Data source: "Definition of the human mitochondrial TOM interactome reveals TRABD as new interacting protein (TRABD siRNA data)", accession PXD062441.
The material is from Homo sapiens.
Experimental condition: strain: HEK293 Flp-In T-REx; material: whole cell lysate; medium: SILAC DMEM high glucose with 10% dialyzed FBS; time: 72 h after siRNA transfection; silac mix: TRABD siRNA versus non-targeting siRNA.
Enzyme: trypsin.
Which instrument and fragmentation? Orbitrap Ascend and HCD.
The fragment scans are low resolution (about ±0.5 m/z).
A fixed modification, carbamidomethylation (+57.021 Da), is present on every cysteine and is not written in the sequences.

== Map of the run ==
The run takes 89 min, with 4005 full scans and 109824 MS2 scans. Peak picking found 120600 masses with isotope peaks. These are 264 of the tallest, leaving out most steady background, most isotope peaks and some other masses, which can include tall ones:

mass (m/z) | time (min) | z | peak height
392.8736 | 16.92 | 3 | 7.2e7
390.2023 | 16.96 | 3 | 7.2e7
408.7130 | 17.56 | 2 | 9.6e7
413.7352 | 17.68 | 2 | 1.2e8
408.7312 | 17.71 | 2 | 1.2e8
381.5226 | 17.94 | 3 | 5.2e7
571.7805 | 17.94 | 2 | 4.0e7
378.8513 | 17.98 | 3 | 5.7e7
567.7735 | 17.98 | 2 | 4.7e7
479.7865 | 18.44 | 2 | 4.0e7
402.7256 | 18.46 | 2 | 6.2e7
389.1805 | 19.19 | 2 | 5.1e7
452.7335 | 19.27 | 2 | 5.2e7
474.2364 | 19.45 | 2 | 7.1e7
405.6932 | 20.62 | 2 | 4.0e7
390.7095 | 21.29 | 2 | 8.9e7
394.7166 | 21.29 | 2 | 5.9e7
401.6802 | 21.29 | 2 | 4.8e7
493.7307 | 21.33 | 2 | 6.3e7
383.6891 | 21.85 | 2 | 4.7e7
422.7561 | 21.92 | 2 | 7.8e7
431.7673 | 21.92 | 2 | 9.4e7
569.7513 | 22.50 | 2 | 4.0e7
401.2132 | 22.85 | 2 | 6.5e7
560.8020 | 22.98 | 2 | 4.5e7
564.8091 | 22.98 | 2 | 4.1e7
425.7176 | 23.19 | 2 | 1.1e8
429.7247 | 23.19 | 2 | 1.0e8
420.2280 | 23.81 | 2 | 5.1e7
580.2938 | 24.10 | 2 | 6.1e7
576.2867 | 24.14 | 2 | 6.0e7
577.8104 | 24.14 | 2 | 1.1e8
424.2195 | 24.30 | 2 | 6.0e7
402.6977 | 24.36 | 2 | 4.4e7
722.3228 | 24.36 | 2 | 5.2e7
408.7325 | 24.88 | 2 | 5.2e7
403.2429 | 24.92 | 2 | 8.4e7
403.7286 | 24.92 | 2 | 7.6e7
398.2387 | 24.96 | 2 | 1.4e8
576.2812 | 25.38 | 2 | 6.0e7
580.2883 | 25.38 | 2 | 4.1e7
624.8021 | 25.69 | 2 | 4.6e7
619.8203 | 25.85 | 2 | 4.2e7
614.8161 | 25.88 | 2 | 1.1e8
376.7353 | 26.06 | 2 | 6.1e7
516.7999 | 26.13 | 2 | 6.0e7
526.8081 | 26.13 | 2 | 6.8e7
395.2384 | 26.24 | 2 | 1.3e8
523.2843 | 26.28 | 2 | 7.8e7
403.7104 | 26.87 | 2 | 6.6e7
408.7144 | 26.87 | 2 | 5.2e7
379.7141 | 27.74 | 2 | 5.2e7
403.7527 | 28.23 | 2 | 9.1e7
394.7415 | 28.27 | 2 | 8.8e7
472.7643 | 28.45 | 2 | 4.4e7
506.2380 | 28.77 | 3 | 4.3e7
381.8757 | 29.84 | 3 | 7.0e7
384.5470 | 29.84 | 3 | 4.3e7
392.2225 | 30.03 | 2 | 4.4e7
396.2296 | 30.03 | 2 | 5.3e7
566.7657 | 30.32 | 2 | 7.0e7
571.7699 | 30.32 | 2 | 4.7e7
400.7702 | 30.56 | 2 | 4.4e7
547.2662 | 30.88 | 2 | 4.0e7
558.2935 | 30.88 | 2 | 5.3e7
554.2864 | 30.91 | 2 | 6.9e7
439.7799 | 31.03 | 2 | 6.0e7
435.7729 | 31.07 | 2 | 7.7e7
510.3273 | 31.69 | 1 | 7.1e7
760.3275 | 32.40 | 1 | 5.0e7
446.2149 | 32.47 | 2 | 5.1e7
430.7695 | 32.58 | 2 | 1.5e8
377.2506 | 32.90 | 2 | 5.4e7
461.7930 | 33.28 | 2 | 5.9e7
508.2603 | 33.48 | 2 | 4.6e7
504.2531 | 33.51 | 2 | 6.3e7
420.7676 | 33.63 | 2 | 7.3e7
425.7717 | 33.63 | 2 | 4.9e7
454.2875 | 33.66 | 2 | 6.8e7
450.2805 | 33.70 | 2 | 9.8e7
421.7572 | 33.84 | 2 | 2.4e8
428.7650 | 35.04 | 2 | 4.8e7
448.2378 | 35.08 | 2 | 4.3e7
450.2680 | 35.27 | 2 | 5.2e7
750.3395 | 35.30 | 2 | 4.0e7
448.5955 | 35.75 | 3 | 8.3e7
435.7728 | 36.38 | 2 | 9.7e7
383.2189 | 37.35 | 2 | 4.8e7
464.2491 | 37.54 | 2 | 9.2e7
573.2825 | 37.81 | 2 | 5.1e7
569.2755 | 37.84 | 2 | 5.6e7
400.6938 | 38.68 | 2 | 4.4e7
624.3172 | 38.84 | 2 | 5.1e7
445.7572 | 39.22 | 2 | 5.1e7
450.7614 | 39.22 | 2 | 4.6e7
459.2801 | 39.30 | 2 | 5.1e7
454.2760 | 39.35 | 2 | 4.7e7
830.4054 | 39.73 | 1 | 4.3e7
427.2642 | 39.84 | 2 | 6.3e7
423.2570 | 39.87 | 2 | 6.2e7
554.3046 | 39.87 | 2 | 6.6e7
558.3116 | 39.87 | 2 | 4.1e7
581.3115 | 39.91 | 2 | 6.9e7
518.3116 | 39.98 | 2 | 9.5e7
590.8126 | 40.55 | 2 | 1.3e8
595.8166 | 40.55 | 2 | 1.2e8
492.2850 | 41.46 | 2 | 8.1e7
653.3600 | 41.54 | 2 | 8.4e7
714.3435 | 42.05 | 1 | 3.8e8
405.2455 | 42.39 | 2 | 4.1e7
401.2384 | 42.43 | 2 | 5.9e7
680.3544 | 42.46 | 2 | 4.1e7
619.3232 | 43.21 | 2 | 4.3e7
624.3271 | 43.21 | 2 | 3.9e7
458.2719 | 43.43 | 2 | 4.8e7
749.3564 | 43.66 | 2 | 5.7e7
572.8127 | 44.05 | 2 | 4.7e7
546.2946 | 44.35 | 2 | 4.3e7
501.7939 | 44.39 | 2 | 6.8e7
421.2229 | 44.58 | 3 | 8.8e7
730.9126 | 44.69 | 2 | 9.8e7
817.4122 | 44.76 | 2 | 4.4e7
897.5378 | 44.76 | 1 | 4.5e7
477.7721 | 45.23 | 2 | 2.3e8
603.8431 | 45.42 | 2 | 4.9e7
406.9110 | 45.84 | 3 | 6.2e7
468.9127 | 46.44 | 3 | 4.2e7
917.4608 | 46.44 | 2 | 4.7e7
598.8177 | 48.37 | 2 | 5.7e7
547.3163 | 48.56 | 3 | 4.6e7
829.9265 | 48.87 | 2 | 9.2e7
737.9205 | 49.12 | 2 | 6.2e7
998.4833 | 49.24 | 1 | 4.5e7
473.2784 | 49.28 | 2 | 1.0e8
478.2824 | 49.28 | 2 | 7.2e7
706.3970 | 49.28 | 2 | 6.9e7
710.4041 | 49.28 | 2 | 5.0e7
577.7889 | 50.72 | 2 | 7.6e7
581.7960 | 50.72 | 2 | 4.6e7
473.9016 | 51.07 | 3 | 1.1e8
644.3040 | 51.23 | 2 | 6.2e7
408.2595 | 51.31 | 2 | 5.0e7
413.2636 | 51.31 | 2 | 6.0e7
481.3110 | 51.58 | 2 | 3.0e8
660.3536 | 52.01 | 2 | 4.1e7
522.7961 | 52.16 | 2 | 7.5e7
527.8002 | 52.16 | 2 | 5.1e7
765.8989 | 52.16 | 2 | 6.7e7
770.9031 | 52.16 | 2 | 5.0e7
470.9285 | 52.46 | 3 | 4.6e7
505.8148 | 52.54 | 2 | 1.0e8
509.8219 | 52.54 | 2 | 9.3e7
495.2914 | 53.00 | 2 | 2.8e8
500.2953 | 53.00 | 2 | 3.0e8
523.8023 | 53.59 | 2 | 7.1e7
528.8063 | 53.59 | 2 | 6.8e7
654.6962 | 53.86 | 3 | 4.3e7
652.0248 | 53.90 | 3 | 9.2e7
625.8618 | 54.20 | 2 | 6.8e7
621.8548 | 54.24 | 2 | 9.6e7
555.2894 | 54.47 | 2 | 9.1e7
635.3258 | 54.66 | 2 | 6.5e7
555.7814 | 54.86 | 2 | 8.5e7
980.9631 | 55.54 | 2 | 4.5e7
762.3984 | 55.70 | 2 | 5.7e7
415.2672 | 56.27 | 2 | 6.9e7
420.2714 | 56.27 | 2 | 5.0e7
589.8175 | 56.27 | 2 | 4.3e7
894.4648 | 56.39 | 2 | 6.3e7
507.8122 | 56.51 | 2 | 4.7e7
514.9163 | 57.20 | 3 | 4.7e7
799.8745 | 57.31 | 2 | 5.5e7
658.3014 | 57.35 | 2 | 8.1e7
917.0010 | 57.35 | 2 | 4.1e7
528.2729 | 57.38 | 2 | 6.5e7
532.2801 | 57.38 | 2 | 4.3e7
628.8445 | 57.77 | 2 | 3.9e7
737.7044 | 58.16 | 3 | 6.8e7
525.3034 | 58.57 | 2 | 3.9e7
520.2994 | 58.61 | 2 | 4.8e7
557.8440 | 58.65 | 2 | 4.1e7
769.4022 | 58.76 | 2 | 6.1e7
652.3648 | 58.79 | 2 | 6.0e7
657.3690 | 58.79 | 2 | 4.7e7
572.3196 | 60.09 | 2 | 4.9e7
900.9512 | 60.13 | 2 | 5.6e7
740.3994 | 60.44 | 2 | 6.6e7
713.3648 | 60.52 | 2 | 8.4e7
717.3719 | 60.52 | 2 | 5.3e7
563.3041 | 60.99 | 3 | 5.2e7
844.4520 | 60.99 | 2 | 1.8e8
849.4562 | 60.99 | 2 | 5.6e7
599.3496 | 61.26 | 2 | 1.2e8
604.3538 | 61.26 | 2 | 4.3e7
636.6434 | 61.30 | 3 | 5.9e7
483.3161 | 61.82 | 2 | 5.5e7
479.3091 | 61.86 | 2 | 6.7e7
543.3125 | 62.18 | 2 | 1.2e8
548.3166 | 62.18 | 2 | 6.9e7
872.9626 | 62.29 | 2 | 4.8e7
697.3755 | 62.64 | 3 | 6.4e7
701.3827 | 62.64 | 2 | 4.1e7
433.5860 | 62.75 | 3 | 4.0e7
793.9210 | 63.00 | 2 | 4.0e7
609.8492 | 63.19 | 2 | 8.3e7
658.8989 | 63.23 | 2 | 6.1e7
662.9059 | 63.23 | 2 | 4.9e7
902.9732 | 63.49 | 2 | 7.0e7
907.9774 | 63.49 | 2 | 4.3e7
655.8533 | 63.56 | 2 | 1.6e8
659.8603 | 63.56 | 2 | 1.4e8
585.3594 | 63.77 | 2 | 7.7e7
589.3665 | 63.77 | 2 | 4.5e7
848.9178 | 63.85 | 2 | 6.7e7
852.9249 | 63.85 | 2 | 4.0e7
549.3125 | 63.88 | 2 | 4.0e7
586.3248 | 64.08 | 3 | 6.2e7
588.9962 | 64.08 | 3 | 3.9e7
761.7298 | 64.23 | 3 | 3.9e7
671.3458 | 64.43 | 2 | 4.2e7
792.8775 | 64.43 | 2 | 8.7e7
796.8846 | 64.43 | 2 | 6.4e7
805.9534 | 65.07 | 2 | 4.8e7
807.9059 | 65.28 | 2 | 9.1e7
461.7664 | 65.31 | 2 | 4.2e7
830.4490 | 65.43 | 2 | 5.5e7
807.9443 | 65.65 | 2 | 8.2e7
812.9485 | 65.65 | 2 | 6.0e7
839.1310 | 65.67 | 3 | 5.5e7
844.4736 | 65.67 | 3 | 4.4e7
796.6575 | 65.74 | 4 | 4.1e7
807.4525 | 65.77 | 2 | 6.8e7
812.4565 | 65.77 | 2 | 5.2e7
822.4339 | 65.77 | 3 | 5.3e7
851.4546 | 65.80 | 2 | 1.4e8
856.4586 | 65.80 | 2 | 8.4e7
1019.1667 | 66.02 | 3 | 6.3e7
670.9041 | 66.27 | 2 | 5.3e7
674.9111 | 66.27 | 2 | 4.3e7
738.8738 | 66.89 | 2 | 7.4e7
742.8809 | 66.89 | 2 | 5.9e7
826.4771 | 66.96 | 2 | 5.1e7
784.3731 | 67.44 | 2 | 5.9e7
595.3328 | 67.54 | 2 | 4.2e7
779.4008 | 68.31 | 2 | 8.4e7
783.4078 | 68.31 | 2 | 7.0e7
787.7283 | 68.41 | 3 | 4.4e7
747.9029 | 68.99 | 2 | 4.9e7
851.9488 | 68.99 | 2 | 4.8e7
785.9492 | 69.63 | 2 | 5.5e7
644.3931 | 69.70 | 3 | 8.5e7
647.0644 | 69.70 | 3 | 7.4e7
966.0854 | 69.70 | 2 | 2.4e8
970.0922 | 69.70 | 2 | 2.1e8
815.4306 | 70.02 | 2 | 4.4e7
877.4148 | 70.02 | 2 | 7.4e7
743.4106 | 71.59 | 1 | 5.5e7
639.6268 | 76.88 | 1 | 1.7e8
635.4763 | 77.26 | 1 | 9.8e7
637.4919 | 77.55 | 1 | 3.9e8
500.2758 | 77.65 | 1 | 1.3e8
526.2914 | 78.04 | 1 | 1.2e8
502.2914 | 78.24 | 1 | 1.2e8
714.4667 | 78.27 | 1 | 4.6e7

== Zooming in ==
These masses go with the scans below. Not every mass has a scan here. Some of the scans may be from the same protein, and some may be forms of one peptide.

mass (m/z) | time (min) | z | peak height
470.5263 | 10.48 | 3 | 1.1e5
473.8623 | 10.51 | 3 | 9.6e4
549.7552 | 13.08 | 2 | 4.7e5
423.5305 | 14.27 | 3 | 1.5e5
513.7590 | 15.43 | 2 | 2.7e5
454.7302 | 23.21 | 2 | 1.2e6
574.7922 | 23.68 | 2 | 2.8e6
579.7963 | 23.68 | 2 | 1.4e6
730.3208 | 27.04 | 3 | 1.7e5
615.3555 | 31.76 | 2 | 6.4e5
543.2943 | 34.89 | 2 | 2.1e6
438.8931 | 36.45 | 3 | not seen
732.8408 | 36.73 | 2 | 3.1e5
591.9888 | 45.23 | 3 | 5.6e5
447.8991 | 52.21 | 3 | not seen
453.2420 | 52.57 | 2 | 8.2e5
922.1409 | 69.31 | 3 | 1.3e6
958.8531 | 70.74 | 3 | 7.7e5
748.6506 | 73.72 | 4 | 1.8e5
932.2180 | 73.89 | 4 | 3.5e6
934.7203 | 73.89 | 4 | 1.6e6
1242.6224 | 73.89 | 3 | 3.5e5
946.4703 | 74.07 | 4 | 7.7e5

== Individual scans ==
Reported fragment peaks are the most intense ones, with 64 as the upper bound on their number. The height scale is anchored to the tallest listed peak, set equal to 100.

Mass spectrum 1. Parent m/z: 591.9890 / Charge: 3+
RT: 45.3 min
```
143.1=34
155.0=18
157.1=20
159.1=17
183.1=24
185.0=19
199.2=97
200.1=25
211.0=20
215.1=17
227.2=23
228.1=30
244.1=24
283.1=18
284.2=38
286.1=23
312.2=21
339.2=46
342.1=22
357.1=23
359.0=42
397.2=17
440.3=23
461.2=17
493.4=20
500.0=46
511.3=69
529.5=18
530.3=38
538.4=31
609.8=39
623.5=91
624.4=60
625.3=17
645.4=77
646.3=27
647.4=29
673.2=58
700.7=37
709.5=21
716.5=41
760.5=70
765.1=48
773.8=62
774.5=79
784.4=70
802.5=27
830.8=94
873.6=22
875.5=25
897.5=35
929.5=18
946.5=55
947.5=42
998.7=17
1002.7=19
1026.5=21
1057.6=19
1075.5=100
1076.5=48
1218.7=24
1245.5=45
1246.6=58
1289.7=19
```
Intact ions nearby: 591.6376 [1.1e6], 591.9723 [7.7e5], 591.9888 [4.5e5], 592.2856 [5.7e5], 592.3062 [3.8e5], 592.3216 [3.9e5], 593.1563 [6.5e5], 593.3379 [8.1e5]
Peak labels:
m/z 155.0: y1 +K[Label:13C(6)15N(2)]
m/z 283.1: y2 +Q
m/z 511.3: y4 +VE
m/z 647.4: y5 +K[Label:13C(6)15N(2)]
m/z 760.5: y6 +L
m/z 873.6: y7 +I
m/z 1002.7: y8 +E
m/z 1218.7: y10 +SE
m/z 609.8: y10++
m/z 1289.7: y11 +A
m/z 645.4: y11++
m/z 709.5: y12++ +Q
m/z 773.8: y13++ +E
m/z 830.8: y14++ +N
m/z 228.1: b2 +LN
m/z 357.1: b3 +E
m/z 211.0: b2-NH3
Leading candidate: LNEQASEEILK[Label:13C(6)15N(2)]VEQK[Label:13C(6)15N(2)] (confident)

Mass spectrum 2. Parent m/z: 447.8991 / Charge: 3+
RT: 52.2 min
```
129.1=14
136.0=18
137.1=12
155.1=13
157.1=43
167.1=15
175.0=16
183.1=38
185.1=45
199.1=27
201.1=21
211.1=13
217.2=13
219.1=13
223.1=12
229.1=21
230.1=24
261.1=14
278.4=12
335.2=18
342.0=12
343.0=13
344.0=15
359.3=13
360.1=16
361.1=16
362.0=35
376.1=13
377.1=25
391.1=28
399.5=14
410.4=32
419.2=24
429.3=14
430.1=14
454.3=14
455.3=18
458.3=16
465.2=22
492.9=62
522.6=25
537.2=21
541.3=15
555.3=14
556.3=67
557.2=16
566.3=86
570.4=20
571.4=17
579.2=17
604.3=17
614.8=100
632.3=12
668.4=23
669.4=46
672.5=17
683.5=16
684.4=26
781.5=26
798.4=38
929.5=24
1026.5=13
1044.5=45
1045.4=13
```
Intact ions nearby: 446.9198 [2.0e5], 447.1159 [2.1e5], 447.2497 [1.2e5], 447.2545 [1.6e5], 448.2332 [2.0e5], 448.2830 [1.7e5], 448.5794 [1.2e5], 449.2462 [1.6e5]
Peak labels:
m/z 419.2: y3 +AYR[Label:13C(6)15N(4)]
m/z 556.3: y4 +H
m/z 669.4: y5 +I
m/z 335.2: y5++
m/z 798.4: y6 +E
m/z 929.5: y7 +M
m/z 465.2: y7++
m/z 1044.5: y8 +D
m/z 522.6: y8++
m/z 614.8: y10++ +AL
m/z 410.4: y10+++
m/z 157.1: a2
m/z 167.1: b2-H2O or y1-H2O
m/z 185.1: y1 or b2
m/z 570.4: b10-H2O++ or y9-H2O++
m/z 579.2: y9++ or b10++
m/z 136.0: imm(Y)
m/z 557.2: y4 13C
m/z 1045.4: y8 13C
Leading candidate: LALDMEIHAYR[Label:13C(6)15N(4)] (confident)

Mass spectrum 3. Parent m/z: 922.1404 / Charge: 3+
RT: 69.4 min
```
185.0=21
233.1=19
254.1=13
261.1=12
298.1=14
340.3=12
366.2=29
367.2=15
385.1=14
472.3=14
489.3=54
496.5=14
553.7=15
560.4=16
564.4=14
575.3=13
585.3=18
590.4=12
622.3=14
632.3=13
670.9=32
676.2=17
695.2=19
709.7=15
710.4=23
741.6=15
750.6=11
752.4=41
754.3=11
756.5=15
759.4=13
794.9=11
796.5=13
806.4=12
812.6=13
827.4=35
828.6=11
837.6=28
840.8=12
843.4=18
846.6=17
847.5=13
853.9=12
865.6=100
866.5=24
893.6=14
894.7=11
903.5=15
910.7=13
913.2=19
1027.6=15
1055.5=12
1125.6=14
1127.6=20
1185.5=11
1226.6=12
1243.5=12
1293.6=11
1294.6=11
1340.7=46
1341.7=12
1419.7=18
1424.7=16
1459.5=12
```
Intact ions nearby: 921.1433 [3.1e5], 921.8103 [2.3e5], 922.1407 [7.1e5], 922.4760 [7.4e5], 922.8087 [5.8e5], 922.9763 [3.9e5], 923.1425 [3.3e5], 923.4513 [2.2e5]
Peak labels:
m/z 254.1: y2 +VK[Label:13C(6)15N(2)]
m/z 756.5: y7
m/z 827.4: y8 +A
m/z 1027.6: y10 +AE
m/z 1243.5: y12 +SE
m/z 622.3: y12++
m/z 1340.7: y13 +P
m/z 670.9: y13++
m/z 564.4: b5
m/z 695.2: b6 +M
m/z 752.4: b7 +G
m/z 865.6: b8 +I
m/z 1125.6: b10 +PY
m/z 1424.7: b13 +LDA
m/z 1226.6: y12-NH3
m/z 233.1: b2-H2O
m/z 866.5: b8 13C
m/z 1341.7: y13 13C
Leading candidate: HLLSLMGIPYLDAPSEAEASCAALVK[Label:13C(6)15N(2)] (fairly confident)

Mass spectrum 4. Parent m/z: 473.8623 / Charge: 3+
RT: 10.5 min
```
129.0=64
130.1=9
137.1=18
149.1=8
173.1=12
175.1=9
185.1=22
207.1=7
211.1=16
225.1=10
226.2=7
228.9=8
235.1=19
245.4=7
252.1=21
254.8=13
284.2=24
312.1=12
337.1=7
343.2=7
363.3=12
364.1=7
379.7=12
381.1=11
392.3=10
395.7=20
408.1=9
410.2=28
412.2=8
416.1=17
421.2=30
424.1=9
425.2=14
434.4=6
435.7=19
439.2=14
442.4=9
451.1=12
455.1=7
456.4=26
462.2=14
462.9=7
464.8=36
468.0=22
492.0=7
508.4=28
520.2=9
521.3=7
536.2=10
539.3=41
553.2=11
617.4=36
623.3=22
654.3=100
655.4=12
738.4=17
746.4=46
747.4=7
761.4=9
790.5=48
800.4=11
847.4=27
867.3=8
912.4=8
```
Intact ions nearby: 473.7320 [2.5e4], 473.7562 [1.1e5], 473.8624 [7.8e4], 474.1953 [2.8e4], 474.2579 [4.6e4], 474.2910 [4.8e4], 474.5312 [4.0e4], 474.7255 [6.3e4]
Peak labels:
m/z 185.1: y1 +R[Label:13C(6)15N(4)]
m/z 284.2: y2 +V
m/z 421.2: y3 +H
m/z 508.4: y4 +S
m/z 254.8: y4++
m/z 623.3: y5 +D
m/z 312.1: y5++
m/z 738.4: y6 +D
m/z 867.3: y7 +E
m/z 434.4: y7++
m/z 520.2: y9++ +GD
m/z 252.1: b2 +NH
m/z 381.1: b3 +E
m/z 553.2: b5 +GD
m/z 912.4: b8 +EDD
m/z 235.1: b2-NH3
m/z 468.0: precursor-H2O+++
Leading candidate: NHEGDEDDSHVR[Label:13C(6)15N(4)] (confident)

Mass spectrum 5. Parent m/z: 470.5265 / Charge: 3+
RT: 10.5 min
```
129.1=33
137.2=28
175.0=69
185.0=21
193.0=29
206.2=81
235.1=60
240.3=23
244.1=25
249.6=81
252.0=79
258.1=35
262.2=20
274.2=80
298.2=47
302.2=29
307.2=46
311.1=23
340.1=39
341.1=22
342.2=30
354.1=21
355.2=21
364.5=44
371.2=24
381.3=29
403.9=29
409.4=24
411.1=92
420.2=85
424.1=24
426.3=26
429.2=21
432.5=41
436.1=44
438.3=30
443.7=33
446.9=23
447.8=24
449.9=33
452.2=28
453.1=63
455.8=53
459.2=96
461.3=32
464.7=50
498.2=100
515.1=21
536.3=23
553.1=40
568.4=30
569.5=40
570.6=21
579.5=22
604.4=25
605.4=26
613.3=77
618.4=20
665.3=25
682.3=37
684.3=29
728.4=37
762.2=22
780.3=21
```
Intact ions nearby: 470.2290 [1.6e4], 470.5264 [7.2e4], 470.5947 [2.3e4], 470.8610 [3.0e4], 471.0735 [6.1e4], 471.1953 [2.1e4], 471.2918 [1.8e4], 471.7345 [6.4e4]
Compared with scan 4, this peptide measures about 10.01 Da lighter. Recurring here: scan 4's b2 and b5. Shifted by that mass: that scan's y1 to 175.0, y2 to 274.2, y3 to 411.1, y4 to 498.2, y5 to 613.3.
Peak labels:
m/z 175.0: y1 +R
m/z 274.2: y2 +V
m/z 411.1: y3 +H
m/z 498.2: y4 +S
m/z 613.3: y5 +D
m/z 728.4: y6 +D
m/z 364.5: y6++
m/z 429.2: y7++ +E
m/z 515.1: y9++ +GD
m/z 252.0: b2 +NH
m/z 553.1: b5 +EGD
m/z 682.3: b6 +E
m/z 618.4: b11++
m/z 447.8: b8-H2O++
m/z 464.7: precursor-H2O+++
Leading candidate: NHEGDEDDSHVR (confident)

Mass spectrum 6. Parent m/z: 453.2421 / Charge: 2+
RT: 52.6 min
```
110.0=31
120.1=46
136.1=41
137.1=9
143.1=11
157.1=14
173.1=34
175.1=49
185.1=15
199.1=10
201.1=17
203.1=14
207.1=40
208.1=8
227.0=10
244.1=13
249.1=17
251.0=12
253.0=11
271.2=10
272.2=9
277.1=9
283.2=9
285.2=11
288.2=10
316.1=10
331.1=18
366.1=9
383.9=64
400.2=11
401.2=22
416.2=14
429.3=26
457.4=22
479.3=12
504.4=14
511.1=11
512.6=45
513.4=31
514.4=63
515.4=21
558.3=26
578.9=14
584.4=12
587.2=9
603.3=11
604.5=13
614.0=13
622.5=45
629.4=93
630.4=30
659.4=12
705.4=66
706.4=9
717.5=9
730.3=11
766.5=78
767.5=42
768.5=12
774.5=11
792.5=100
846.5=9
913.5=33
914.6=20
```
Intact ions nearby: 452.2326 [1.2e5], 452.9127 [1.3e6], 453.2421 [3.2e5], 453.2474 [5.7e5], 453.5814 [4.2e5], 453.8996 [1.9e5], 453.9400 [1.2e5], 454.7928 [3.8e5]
Peak labels:
m/z 185.1: y1 +R[Label:13C(6)15N(4)]
m/z 316.1: y2 +M
m/z 429.3: y3 +L
m/z 558.3: y4 +E
m/z 705.4: y5 +F
m/z 792.5: y6 +S
m/z 201.1: b2 +IS
m/z 774.5: y6-H2O
m/z 173.1: a2
m/z 120.1: imm(F)
m/z 706.4: y5 13C
Leading candidate: ISFELMR[Label:13C(6)15N(4)] (confident)

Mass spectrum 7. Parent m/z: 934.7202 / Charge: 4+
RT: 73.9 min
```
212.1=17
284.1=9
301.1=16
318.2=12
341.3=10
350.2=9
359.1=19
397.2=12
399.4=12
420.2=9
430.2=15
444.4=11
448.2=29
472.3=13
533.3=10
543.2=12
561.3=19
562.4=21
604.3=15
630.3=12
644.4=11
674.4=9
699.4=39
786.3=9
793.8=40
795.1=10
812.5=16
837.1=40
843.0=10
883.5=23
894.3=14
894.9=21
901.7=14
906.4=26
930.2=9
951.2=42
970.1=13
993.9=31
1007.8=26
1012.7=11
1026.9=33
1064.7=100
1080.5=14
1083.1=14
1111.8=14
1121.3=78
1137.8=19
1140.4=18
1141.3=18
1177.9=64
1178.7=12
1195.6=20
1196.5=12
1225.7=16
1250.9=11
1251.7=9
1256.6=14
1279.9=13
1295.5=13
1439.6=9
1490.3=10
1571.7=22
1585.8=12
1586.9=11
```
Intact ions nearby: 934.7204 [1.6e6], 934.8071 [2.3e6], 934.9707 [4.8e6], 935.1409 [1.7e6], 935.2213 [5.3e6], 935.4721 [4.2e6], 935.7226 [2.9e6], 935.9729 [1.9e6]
Peak labels:
m/z 399.4: y3 +LTR[Label:13C(6)15N(4)]
m/z 562.4: y4 +Y
m/z 699.4: y5 +H
m/z 350.2: y5++
m/z 812.5: y6 +L
m/z 883.5: y7 +A
m/z 1012.7: y8 +E
m/z 1256.6: y10 +DE
m/z 1571.7: y13 +GEE
m/z 786.3: y13++
m/z 843.0: y14++ +L
m/z 1490.3: y26++
m/z 993.9: y26+++
m/z 472.3: b4
m/z 970.1: b17++
m/z 1111.8: b20++ +LLG
m/z 630.3: a5
m/z 1026.9: b18++ or y27+++
m/z 1083.1: b19++ or y19-H2O++
m/z 1439.6: y25++ or b12-NH3
Leading candidate: IPNFWVTTFVNHPQVSALLGEEDEEALHYLTR[Label:13C(6)15N(4)] (confident)

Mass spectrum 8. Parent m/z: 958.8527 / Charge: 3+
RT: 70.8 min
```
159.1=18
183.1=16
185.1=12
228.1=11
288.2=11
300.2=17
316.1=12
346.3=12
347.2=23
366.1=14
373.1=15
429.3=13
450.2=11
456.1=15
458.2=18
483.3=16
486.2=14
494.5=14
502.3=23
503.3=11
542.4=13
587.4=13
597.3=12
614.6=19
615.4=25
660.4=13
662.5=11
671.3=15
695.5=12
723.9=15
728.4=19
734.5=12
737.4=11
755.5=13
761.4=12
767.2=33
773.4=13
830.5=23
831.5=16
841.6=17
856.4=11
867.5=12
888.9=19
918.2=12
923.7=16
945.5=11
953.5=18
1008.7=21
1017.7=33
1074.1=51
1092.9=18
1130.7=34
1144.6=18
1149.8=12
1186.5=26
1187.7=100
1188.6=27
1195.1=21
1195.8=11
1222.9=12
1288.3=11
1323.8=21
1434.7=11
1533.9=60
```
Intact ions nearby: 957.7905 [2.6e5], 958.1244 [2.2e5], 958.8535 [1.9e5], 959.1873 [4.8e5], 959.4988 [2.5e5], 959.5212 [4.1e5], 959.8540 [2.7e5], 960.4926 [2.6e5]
Peak labels:
m/z 185.1: y1 +R[Label:13C(6)15N(4)]
m/z 773.4: y7
m/z 830.5: y8 +G
m/z 1187.7: y11 +PLF
m/z 1323.8: y12 +K[Label:13C(6)15N(2)]
m/z 1533.9: y14 +PL
m/z 1017.7: y19++
m/z 1074.1: y20++ +I
m/z 1130.7: y21++ +L
m/z 1288.3: y23++ +WE
m/z 300.2: b3 +IGE
m/z 486.2: b4 +W
m/z 615.4: b5 +E
m/z 728.4: b6 +L
m/z 841.6: b7 +I
m/z 755.5: y7-H2O
m/z 1008.7: y19-H2O++
m/z 597.3: b5-H2O
m/z 587.4: a5 or y17-H2O+++
m/z 767.2: y14++ or b14-H2O++
m/z 159.1: imm(W)
m/z 831.5: y8 13C
m/z 1188.6: y11 13C
Leading candidate: IGEWELIQESGVPLK[Label:13C(6)15N(2)]PLFGPGYTGIR[Label:13C(6)15N(4)] (confident)

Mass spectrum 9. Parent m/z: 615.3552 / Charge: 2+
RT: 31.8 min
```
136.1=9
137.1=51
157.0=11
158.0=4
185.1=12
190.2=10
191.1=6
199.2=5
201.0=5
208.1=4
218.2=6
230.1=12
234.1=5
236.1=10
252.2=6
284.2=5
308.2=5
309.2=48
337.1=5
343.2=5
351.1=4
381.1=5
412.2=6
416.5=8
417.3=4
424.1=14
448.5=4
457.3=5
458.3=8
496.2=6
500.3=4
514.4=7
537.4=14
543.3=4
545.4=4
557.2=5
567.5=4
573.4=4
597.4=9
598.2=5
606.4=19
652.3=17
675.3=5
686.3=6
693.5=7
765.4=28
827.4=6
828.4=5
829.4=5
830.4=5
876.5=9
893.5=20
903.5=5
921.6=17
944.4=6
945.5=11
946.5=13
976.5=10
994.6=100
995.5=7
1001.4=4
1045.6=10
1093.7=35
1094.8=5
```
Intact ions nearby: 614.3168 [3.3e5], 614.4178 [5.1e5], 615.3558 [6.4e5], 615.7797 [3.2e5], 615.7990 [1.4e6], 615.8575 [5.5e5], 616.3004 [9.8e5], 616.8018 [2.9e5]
Peak labels:
m/z 252.2: y2 +PK[Label:13C(6)15N(2)]
m/z 424.1: y4 +DG
m/z 537.4: y5 +L
m/z 652.3: y6 +D
m/z 765.4: y7 +L
m/z 893.5: y8 +Q
m/z 994.6: y9 +T
m/z 1093.7: y10 +V
m/z 236.1: b2 +K[Label:13C(6)15N(2)]V
m/z 337.1: b3 +T
m/z 693.5: b6 +QLD
m/z 921.6: b8 +LD
m/z 137.1: y1-H2O
m/z 234.1: y2-H2O
m/z 876.5: y8-NH3
m/z 976.5: y9-H2O
m/z 218.2: b2-H2O
m/z 448.5: b4-NH3
m/z 675.3: b6-H2O
m/z 903.5: b8-H2O
m/z 208.1: a2
m/z 309.2: y3 or a3
m/z 606.4: precursor-H2O++
m/z 995.5: y9 13C
m/z 1094.8: y10 13C
Leading candidate: K[Label:13C(6)15N(2)]VTQLDLDGPK[Label:13C(6)15N(2)] (confident)

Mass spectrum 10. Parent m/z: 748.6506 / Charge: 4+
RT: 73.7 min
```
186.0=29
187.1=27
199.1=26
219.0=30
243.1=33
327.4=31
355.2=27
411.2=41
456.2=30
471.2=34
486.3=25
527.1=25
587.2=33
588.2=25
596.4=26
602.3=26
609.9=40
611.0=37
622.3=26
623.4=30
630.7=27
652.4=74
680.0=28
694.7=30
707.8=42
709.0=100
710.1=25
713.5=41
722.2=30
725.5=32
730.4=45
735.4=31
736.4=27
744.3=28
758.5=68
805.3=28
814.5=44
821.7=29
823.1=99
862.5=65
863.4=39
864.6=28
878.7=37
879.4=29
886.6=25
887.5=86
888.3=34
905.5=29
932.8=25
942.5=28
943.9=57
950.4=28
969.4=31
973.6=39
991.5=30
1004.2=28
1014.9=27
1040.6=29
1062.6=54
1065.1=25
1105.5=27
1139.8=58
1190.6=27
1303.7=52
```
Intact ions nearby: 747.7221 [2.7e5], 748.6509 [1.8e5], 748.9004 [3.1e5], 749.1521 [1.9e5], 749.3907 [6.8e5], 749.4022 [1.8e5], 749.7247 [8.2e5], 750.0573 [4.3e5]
Peak labels:
m/z 596.4: y5
m/z 725.5: y6 +E
m/z 862.5: y7 +H
m/z 991.5: y8 +E
m/z 1062.6: y9 +A
m/z 1190.6: y10 +Q
m/z 1303.7: y11 +L
m/z 652.4: y11++
m/z 709.0: y12++ +I
m/z 758.5: y13++ +V
m/z 823.1: y14++ +E
m/z 887.5: y15++ +E
m/z 943.9: y16++ +L
m/z 1065.1: y19++ +GGQ
m/z 622.3: b5
m/z 735.4: b6 +L
m/z 1105.5: b10
m/z 609.9: b11++ +L
m/z 744.3: precursor-H2O++++
Leading candidate: K[Label:13C(6)15N(2)]LEDQLQGGQLEEVILQAEHELNLAR[Label:13C(6)15N(4)] (confident)

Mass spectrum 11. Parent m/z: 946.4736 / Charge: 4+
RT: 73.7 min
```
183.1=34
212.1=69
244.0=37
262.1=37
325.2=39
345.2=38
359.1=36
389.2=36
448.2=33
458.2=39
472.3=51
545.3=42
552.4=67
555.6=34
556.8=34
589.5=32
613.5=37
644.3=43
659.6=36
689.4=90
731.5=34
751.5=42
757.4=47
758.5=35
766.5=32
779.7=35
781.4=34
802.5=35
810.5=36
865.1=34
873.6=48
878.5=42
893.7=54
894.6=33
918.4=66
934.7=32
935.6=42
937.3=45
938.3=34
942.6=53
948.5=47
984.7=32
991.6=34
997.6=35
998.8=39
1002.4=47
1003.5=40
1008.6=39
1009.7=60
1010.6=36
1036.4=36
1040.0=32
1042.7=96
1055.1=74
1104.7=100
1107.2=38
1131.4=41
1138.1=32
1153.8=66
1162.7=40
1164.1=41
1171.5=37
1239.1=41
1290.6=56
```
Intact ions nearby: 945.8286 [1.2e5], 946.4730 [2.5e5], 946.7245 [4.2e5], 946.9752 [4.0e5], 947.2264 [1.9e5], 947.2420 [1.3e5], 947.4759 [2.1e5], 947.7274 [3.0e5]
Peak labels: none made
Leading candidate: no reliable match

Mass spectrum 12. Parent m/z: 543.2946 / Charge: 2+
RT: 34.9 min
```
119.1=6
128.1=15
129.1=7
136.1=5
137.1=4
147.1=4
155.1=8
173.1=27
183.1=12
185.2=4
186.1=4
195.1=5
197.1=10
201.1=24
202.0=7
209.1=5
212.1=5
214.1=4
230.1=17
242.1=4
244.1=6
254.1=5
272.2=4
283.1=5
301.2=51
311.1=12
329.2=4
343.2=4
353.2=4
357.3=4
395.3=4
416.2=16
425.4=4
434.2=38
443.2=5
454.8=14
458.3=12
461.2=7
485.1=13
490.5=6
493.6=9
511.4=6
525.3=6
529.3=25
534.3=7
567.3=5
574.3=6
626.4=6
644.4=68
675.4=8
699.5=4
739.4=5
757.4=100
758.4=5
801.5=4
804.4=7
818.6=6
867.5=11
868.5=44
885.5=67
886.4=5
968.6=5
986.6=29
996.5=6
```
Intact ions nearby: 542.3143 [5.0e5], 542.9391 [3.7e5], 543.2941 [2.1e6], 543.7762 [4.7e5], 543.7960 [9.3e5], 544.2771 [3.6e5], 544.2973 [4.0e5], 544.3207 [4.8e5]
Peak labels:
m/z 147.1: y1 +K
m/z 244.1: y2 +P
m/z 416.2: y4 +DG
m/z 529.3: y5 +L
m/z 644.4: y6 +D
m/z 757.4: y7 +L
m/z 885.5: y8 +Q
m/z 443.2: y8++
m/z 986.6: y9 +T
m/z 201.1: b2 +VT
m/z 329.2: b3 +Q
m/z 511.4: y5-H2O
m/z 626.4: y6-H2O
m/z 739.4: y7-H2O
m/z 867.5: y8-H2O
m/z 434.2: y8-H2O++
m/z 968.6: y9-H2O
m/z 183.1: b2-H2O
m/z 311.1: b3-H2O
m/z 425.4: b4-NH3
m/z 173.1: a2
m/z 301.2: y3 or a3
m/z 758.4: y7 13C
m/z 886.4: y8 13C
Leading candidate: VTQLDLDGPK (confident)

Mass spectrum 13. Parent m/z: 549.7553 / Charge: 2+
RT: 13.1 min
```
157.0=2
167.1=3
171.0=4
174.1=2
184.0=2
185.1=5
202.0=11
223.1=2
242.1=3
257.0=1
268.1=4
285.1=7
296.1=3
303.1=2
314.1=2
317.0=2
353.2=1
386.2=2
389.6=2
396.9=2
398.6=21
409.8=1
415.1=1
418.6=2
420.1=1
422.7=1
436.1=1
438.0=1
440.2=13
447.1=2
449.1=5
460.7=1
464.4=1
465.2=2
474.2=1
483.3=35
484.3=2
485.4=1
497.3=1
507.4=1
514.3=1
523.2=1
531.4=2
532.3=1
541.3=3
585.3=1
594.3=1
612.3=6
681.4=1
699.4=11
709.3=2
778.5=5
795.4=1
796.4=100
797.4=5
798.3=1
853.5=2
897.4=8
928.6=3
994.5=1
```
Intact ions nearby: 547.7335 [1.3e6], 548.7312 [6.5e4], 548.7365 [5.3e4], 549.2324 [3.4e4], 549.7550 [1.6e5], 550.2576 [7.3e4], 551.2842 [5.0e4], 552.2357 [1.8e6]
Peak labels:
m/z 386.2: y4
m/z 483.3: y5 +P
m/z 612.3: y6 +E
m/z 699.4: y7 +S
m/z 796.4: y8 +P
m/z 398.6: y8++
m/z 202.0: b2 +NS
m/z 303.1: b3 +T
m/z 167.1: y1-H2O
m/z 778.5: y8-H2O
m/z 440.2: y9-H2O++
m/z 285.1: b3-H2O
m/z 484.3: y5 13C
m/z 797.4: y8 13C
Leading candidate: NSTPSEPGSGR[Label:13C(6)15N(4)] (confident)

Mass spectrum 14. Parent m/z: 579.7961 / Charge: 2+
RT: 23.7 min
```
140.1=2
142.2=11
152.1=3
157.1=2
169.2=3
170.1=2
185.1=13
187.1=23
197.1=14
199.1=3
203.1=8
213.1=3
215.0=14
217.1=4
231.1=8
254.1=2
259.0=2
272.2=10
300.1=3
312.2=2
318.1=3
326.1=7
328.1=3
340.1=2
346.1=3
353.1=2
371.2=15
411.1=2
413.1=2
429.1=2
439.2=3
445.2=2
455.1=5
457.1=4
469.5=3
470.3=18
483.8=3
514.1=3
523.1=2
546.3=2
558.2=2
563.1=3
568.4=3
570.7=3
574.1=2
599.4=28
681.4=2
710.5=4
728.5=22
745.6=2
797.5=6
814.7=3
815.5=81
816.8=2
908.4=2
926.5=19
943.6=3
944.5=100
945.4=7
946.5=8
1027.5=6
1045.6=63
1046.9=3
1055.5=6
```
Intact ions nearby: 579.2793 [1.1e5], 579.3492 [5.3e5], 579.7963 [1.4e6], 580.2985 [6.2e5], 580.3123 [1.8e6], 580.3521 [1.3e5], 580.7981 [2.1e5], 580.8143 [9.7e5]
Peak labels:
m/z 185.1: y1 +R[Label:13C(6)15N(4)]
m/z 272.2: y2 +S
m/z 371.2: y3 +V
m/z 470.3: y4 +V
m/z 599.4: y5 +E
m/z 728.5: y6 +E
m/z 815.5: y7 +S
m/z 944.5: y8 +E
m/z 1045.6: y9 +T
m/z 215.0: b2 +IT
m/z 254.1: y2-H2O
m/z 353.1: y3-H2O
m/z 710.5: y6-H2O
m/z 797.5: y7-H2O
m/z 926.5: y8-H2O
m/z 1027.5: y9-H2O
m/z 197.1: b2-H2O
m/z 326.1: b3-H2O
m/z 187.1: a2
m/z 946.5: a9
m/z 945.4: y8 13C
Leading candidate: ITESEEVVSR[Label:13C(6)15N(4)] (confident)

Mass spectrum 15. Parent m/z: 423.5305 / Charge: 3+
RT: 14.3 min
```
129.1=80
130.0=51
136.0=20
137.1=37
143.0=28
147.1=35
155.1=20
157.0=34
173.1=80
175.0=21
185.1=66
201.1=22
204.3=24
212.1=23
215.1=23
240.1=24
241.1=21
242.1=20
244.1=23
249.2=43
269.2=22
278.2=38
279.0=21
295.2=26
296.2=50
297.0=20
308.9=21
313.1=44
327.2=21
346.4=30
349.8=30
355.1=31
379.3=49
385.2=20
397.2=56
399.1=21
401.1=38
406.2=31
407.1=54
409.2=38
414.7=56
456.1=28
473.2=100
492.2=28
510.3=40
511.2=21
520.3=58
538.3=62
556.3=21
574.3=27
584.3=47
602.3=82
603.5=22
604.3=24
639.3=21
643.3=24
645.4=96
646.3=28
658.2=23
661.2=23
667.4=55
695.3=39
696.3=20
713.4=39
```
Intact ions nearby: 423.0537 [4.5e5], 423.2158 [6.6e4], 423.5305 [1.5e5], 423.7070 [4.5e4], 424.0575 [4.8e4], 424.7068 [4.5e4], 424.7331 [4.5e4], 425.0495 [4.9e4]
Peak labels:
m/z 185.1: y1 +R[Label:13C(6)15N(4)]
m/z 313.1: y2 +Q
m/z 473.2: y3 +C
m/z 602.3: y4 +E
m/z 296.2: b2 +ER[Label:13C(6)15N(4)]
m/z 538.3: b4 +EL
m/z 667.4: b5 +E
m/z 295.2: y2-H2O
m/z 278.2: b2-H2O
m/z 397.2: a3
m/z 603.5: y4 13C
Leading candidate: ER[Label:13C(6)15N(4)]ELEECQR[Label:13C(6)15N(4)] (confident)

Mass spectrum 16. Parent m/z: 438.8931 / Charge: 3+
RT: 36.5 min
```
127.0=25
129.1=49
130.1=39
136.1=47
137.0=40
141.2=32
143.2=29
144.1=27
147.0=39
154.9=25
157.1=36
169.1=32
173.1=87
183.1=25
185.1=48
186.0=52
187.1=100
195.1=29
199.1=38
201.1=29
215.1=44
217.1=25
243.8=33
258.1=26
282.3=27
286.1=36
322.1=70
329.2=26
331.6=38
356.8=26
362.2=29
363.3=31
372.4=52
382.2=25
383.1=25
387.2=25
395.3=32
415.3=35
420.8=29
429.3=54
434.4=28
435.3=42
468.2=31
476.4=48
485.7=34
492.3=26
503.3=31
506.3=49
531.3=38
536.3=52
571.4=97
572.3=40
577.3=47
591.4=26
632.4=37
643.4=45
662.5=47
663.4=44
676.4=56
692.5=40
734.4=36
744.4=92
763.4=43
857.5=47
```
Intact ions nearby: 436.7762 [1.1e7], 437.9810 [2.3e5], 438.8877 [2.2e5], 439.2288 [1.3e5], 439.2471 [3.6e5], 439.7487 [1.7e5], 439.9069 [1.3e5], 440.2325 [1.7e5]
Peak labels:
m/z 185.1: y1 +R[Label:13C(6)15N(4)]
m/z 435.3: y3 +YS
m/z 506.3: y4 +A
m/z 643.4: y5 +H
m/z 744.4: y6 +T
m/z 857.5: y7 +L
m/z 429.3: y7++
m/z 536.3: y9++ +TI
m/z 173.1: b2 +DG
m/z 571.4: b6
m/z 286.1: b6++
m/z 591.4: y11-H2O++
m/z 136.1: imm(Y)
m/z 572.3: b6 13C
Leading candidate: DGATILTHAYSR[Label:13C(6)15N(4)] (confident)

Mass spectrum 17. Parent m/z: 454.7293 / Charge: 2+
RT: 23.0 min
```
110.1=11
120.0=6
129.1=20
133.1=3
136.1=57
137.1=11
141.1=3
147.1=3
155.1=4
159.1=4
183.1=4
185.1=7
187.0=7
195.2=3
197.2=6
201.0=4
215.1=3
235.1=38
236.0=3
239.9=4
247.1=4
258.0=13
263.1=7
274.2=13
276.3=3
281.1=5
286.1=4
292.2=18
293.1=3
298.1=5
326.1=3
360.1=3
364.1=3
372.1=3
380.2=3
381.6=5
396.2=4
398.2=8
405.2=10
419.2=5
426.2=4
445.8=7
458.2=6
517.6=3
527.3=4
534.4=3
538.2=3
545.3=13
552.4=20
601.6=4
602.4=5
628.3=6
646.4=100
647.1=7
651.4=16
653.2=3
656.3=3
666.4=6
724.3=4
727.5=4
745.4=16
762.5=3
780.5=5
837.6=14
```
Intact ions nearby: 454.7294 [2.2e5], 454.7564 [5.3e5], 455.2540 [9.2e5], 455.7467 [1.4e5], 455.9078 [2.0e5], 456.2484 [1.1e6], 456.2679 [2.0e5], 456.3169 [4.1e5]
Peak labels:
m/z 185.1: y1 +R[Label:13C(6)15N(4)]
m/z 458.2: y3 +CL
m/z 545.3: y4 +S
m/z 646.4: y5 +T
m/z 745.4: y6 +V
m/z 263.1: b2 +YV
m/z 364.1: b3 +T
m/z 724.3: b6 +SCL
m/z 527.3: y4-H2O
m/z 628.3: y5-H2O
m/z 727.5: y6-H2O
m/z 235.1: a2
Leading candidate: YVTSCLR[Label:13C(6)15N(4)] (confident)

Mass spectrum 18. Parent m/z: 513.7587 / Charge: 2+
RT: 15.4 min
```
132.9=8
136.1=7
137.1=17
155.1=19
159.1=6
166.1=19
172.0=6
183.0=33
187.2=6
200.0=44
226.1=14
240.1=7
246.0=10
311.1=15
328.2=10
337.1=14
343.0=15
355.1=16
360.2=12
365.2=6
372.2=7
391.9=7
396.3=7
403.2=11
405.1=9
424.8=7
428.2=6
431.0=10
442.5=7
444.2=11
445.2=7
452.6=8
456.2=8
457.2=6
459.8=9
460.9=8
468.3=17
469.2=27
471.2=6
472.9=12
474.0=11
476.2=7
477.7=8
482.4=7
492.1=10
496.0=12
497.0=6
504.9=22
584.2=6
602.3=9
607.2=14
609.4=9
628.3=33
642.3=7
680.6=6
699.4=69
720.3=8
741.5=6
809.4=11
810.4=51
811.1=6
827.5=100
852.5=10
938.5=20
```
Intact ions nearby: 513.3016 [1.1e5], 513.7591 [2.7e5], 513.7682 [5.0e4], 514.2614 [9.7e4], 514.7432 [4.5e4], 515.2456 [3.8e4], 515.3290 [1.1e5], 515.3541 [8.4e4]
Peak labels:
m/z 155.1: y1 +K[Label:13C(6)15N(2)]
m/z 226.1: y2 +A
m/z 355.1: y3 +E
m/z 468.3: y4 +I
m/z 628.3: y5 +C
m/z 699.4: y6 +A
m/z 827.5: y7 +Q
m/z 200.0: b2 +AQ
m/z 328.2: b3 +Q
m/z 137.1: y1-H2O
m/z 337.1: y3-H2O
m/z 183.0: b2-NH3
m/z 311.1: b3-NH3
m/z 172.0: a2
m/z 504.9: precursor-H2O++
Leading candidate: AQQACIEAK[Label:13C(6)15N(2)] (confident)

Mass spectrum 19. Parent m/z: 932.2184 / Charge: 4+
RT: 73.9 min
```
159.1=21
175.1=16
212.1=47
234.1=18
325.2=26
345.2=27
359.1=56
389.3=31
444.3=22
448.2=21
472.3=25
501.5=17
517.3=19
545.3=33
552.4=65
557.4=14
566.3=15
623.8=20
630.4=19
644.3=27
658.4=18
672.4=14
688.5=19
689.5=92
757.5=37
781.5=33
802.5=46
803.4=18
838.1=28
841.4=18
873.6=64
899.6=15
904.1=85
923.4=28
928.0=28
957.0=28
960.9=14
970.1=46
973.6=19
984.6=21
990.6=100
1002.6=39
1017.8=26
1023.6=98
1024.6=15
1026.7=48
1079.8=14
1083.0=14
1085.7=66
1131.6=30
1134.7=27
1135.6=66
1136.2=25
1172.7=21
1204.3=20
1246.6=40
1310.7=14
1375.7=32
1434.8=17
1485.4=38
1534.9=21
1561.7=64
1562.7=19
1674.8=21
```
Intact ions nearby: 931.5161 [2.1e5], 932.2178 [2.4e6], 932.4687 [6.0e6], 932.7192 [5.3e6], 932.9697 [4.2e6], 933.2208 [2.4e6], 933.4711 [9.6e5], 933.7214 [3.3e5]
Compared with scan 7, this peptide measures about 10.01 Da lighter. The peaks in common include scan 7's b4 and b17++. Moved by the same mass, divided by the ion's charge: scan 7's y3 to 389.3, y4 to 552.4, y5 to 689.5, y5++ to 345.2, y6 to 802.5.
Peak labels:
m/z 175.1: y1 +R
m/z 389.3: y3 +LT
m/z 552.4: y4 +Y
m/z 689.5: y5 +H
m/z 345.2: y5++
m/z 802.5: y6 +L
m/z 873.6: y7 +A
m/z 1002.6: y8 +E
m/z 1131.6: y9 +E
m/z 566.3: y9++
m/z 1246.6: y10 +D
m/z 623.8: y10++
m/z 1375.7: y11 +E
m/z 688.5: y11++
m/z 1561.7: y13 +GE
m/z 781.5: y13++
m/z 1674.8: y14 +L
m/z 838.1: y14++
m/z 973.6: y17++ +SAL
m/z 1135.6: y20++ +PQV
m/z 1204.3: y21++ +H
m/z 1310.7: y23++ +VN
m/z 923.4: y24+++ +F
m/z 1434.8: y25++ +T
m/z 957.0: y25+++
m/z 1485.4: y26++ +T
m/z 990.6: y26+++
m/z 1534.9: y27++ +V
m/z 1085.7: y28+++ +W
m/z 1134.7: y29+++ +F
m/z 1172.7: y30+++ +N
m/z 325.2: b3 +IPN
m/z 472.3: b4 +F
m/z 658.4: b5 +W
m/z 970.1: b17++
m/z 1026.7: b18++ +L
m/z 1083.0: b19++ +L
m/z 672.4: y5-NH3
m/z 444.3: a4
m/z 630.4: a5
m/z 757.5: b6 or y20+++
m/z 984.6: y8-H2O or y26-H2O+++
m/z 928.0: precursor-H2O++++
m/z 159.1: imm(W)
m/z 803.4: y6 13C
m/z 1562.7: y13 13C
Leading candidate: IPNFWVTTFVNHPQVSALLGEEDEEALHYLTR (confident)

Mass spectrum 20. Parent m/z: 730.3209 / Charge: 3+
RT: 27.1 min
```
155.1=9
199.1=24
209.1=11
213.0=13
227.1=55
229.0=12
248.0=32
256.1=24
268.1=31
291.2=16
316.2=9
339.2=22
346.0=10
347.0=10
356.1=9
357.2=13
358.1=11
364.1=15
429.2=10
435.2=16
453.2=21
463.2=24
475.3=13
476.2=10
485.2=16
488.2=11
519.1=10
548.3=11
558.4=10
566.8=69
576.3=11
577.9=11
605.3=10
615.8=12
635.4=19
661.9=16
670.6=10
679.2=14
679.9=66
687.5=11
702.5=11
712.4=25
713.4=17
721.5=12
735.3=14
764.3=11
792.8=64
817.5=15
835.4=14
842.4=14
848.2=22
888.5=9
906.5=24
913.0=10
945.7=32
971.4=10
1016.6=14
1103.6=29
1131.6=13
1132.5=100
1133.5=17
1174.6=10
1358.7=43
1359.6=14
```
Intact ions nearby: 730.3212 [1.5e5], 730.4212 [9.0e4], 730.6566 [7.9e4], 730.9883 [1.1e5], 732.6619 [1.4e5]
Peak labels:
m/z 155.1: y1 +K[Label:13C(6)15N(2)]
m/z 291.2: y2 +K[Label:13C(6)15N(2)]
m/z 463.2: y4 +GD
m/z 635.4: y6 +GD
m/z 764.3: y7 +E
m/z 835.4: y8 +A
m/z 906.5: y9 +A
m/z 346.0: y10+++ +E
m/z 1132.5: y11 +P
m/z 566.8: y11++
m/z 1358.7: y13 +PE
m/z 679.9: y13++
m/z 792.8: y15++ +PE
m/z 971.4: y18++ +VEE
m/z 248.0: b2 +SC
m/z 605.3: b5 +VEE
m/z 577.9: b10++
m/z 888.5: y9-H2O
m/z 735.3: y14-H2O++
m/z 1133.5: y11 13C
m/z 1359.6: y13 13C
Leading candidate: SCVEEPEPEPEAAEGDGDK[Label:13C(6)15N(2)]K[Label:13C(6)15N(2)] (confident)

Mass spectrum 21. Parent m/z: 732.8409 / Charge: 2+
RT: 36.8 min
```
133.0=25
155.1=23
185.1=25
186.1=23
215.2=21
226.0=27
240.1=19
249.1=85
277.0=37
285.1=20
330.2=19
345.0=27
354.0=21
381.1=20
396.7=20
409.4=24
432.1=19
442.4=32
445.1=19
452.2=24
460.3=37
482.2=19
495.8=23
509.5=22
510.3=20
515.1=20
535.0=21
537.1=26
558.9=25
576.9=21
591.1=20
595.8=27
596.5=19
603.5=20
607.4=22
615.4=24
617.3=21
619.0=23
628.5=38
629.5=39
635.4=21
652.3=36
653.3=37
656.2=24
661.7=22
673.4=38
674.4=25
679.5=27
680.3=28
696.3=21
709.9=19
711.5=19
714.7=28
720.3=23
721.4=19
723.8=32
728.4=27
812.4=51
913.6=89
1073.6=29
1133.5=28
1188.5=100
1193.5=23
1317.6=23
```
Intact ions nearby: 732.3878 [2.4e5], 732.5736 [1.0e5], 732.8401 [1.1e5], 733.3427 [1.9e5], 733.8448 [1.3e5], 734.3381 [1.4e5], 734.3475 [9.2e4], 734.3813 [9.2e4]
Peak labels:
m/z 155.1: y1 +K[Label:13C(6)15N(2)]
m/z 482.2: y4 +TLI
m/z 596.5: y5 +N
m/z 812.4: y7 +SE
m/z 913.6: y8 +T
m/z 1073.6: y9 +C
m/z 1188.5: y10 +D
m/z 1317.6: y11 +E
m/z 277.0: b2 +FE
m/z 653.3: b5 +DCT
m/z 249.1: a2
m/z 723.8: precursor-H2O++
Leading candidate: FEDCTSENTLIK[Label:13C(6)15N(2)] (confident)

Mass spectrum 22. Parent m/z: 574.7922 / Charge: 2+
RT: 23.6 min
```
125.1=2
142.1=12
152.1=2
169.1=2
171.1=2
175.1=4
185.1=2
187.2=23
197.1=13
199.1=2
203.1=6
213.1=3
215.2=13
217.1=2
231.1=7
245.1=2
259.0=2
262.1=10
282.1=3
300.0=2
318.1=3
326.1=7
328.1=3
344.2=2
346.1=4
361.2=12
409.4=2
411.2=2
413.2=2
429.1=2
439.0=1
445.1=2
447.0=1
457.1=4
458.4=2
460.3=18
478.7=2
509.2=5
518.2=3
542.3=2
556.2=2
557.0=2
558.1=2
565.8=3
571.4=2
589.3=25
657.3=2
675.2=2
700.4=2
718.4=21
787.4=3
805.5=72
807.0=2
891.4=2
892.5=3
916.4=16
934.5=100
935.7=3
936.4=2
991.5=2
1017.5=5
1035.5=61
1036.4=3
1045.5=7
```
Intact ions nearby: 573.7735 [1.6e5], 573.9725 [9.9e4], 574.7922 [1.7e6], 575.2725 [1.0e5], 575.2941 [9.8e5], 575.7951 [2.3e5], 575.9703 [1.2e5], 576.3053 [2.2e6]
Against scan 14, this peptide measures about 10.01 Da lighter. Recurring here: scan 14's b2. Shifted by that mass: scan 14's y1 to 175.1, y2 to 262.1, y3 to 361.2, y4 to 460.3, y5 to 589.3.
Peak labels:
m/z 175.1: y1 +R
m/z 262.1: y2 +S
m/z 361.2: y3 +V
m/z 460.3: y4 +V
m/z 589.3: y5 +E
m/z 718.4: y6 +E
m/z 805.5: y7 +S
m/z 934.5: y8 +E
m/z 1035.5: y9 +T
m/z 518.2: y9++
m/z 215.2: b2 +IT
m/z 245.1: y2-NH3
m/z 571.4: y5-H2O
m/z 787.4: y7-H2O
m/z 916.4: y8-H2O
m/z 1017.5: y9-H2O
m/z 197.1: b2-H2O
m/z 326.1: b3-H2O
m/z 413.2: b4-H2O
m/z 187.2: a2
m/z 565.8: precursor-H2O++
m/z 1036.4: y9 13C
Leading candidate: ITESEEVVSR (confident)

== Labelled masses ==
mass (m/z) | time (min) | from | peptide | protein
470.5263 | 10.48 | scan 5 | NHEGDEDDSHVR | STUB1
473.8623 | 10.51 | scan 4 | NHEGDEDDSHVR[Label:13C(6)15N(4)] | STUB1
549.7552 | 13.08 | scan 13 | NSTPSEPGSGR[Label:13C(6)15N(4)] | HDGF
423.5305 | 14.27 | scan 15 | ER[Label:13C(6)15N(4)]ELEECQR[Label:13C(6)15N(4)] | STUB1
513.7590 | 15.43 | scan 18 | AQQACIEAK[Label:13C(6)15N(2)] | STUB1
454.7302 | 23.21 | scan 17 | YVTSCLR[Label:13C(6)15N(4)] | BRD4
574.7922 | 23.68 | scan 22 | ITESEEVVSR | LMNA
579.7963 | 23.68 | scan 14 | ITESEEVVSR[Label:13C(6)15N(4)] | LMNA
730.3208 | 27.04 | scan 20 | SCVEEPEPEPEAAEGDGDK[Label:13C(6)15N(2)]K[Label:13C(6)15N(2)] | HDGF
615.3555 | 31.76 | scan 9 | K[Label:13C(6)15N(2)]VTQLDLDGPK[Label:13C(6)15N(2)] | PDAP1
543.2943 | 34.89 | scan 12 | VTQLDLDGPK | PDAP1
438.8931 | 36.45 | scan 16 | DGATILTHAYSR[Label:13C(6)15N(4)] | EIF2B1
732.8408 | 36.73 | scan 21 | FEDCTSENTLIK[Label:13C(6)15N(2)] | DHX38
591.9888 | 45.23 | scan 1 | LNEQASEEILK[Label:13C(6)15N(2)]VEQK[Label:13C(6)15N(2)] | SET
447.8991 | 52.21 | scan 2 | LALDMEIHAYR[Label:13C(6)15N(4)] | LMNA
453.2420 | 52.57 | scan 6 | ISFELMR[Label:13C(6)15N(4)] | STUB1
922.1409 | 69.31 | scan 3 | HLLSLMGIPYLDAPSEAEASCAALVK[Label:13C(6)15N(2)] | FEN1
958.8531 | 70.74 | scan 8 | IGEWELIQESGVPLK[Label:13C(6)15N(2)]PLFGPGYTGIR[Label:13C(6)15N(4)] | USP5
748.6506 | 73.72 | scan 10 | K[Label:13C(6)15N(2)]LEDQLQGGQLEEVILQAEHELNLAR[Label:13C(6)15N(4)] | NDUFA5
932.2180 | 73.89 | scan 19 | IPNFWVTTFVNHPQVSALLGEEDEEALHYLTR | SET
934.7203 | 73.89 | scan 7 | IPNFWVTTFVNHPQVSALLGEEDEEALHYLTR[Label:13C(6)15N(4)] | SET
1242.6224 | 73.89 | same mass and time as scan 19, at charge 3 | IPNFWVTTFVNHPQVSALLGEEDEEALHYLTR | SET
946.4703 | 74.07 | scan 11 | unlabelled | -

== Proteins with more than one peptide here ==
- Scans 1, 7 and 19: 2 peptides of Protein SET (SET, Q01105). These scans cover residues 58-72 and 91-122 of its 290 residues.
- Scans 2, 14 and 22: 2 peptides of Prelamin-A/C (LMNA, P02545). These scans cover residues 63-72 and 367-377 of its 664 residues.
- Scans 4, 5, 6, 15 and 18: 4 peptides of E3 ubiquitin-protein ligase CHIP (STUB1, Q9UNE7). These scans cover residues 174-203 and 235-241 of its 303 residues.
- Scans 9 and 12: 2 peptides of 28 kDa heat- and acid-stable phosphoprotein (PDAP1, Q13442). These scans cover residues 95-105 of its 181 residues.
- Scans 13 and 20: 2 peptides of Hepatoma-derived growth factor (HDGF, P51858). These scans cover residues 107-126 and 198-208 of its 240 residues.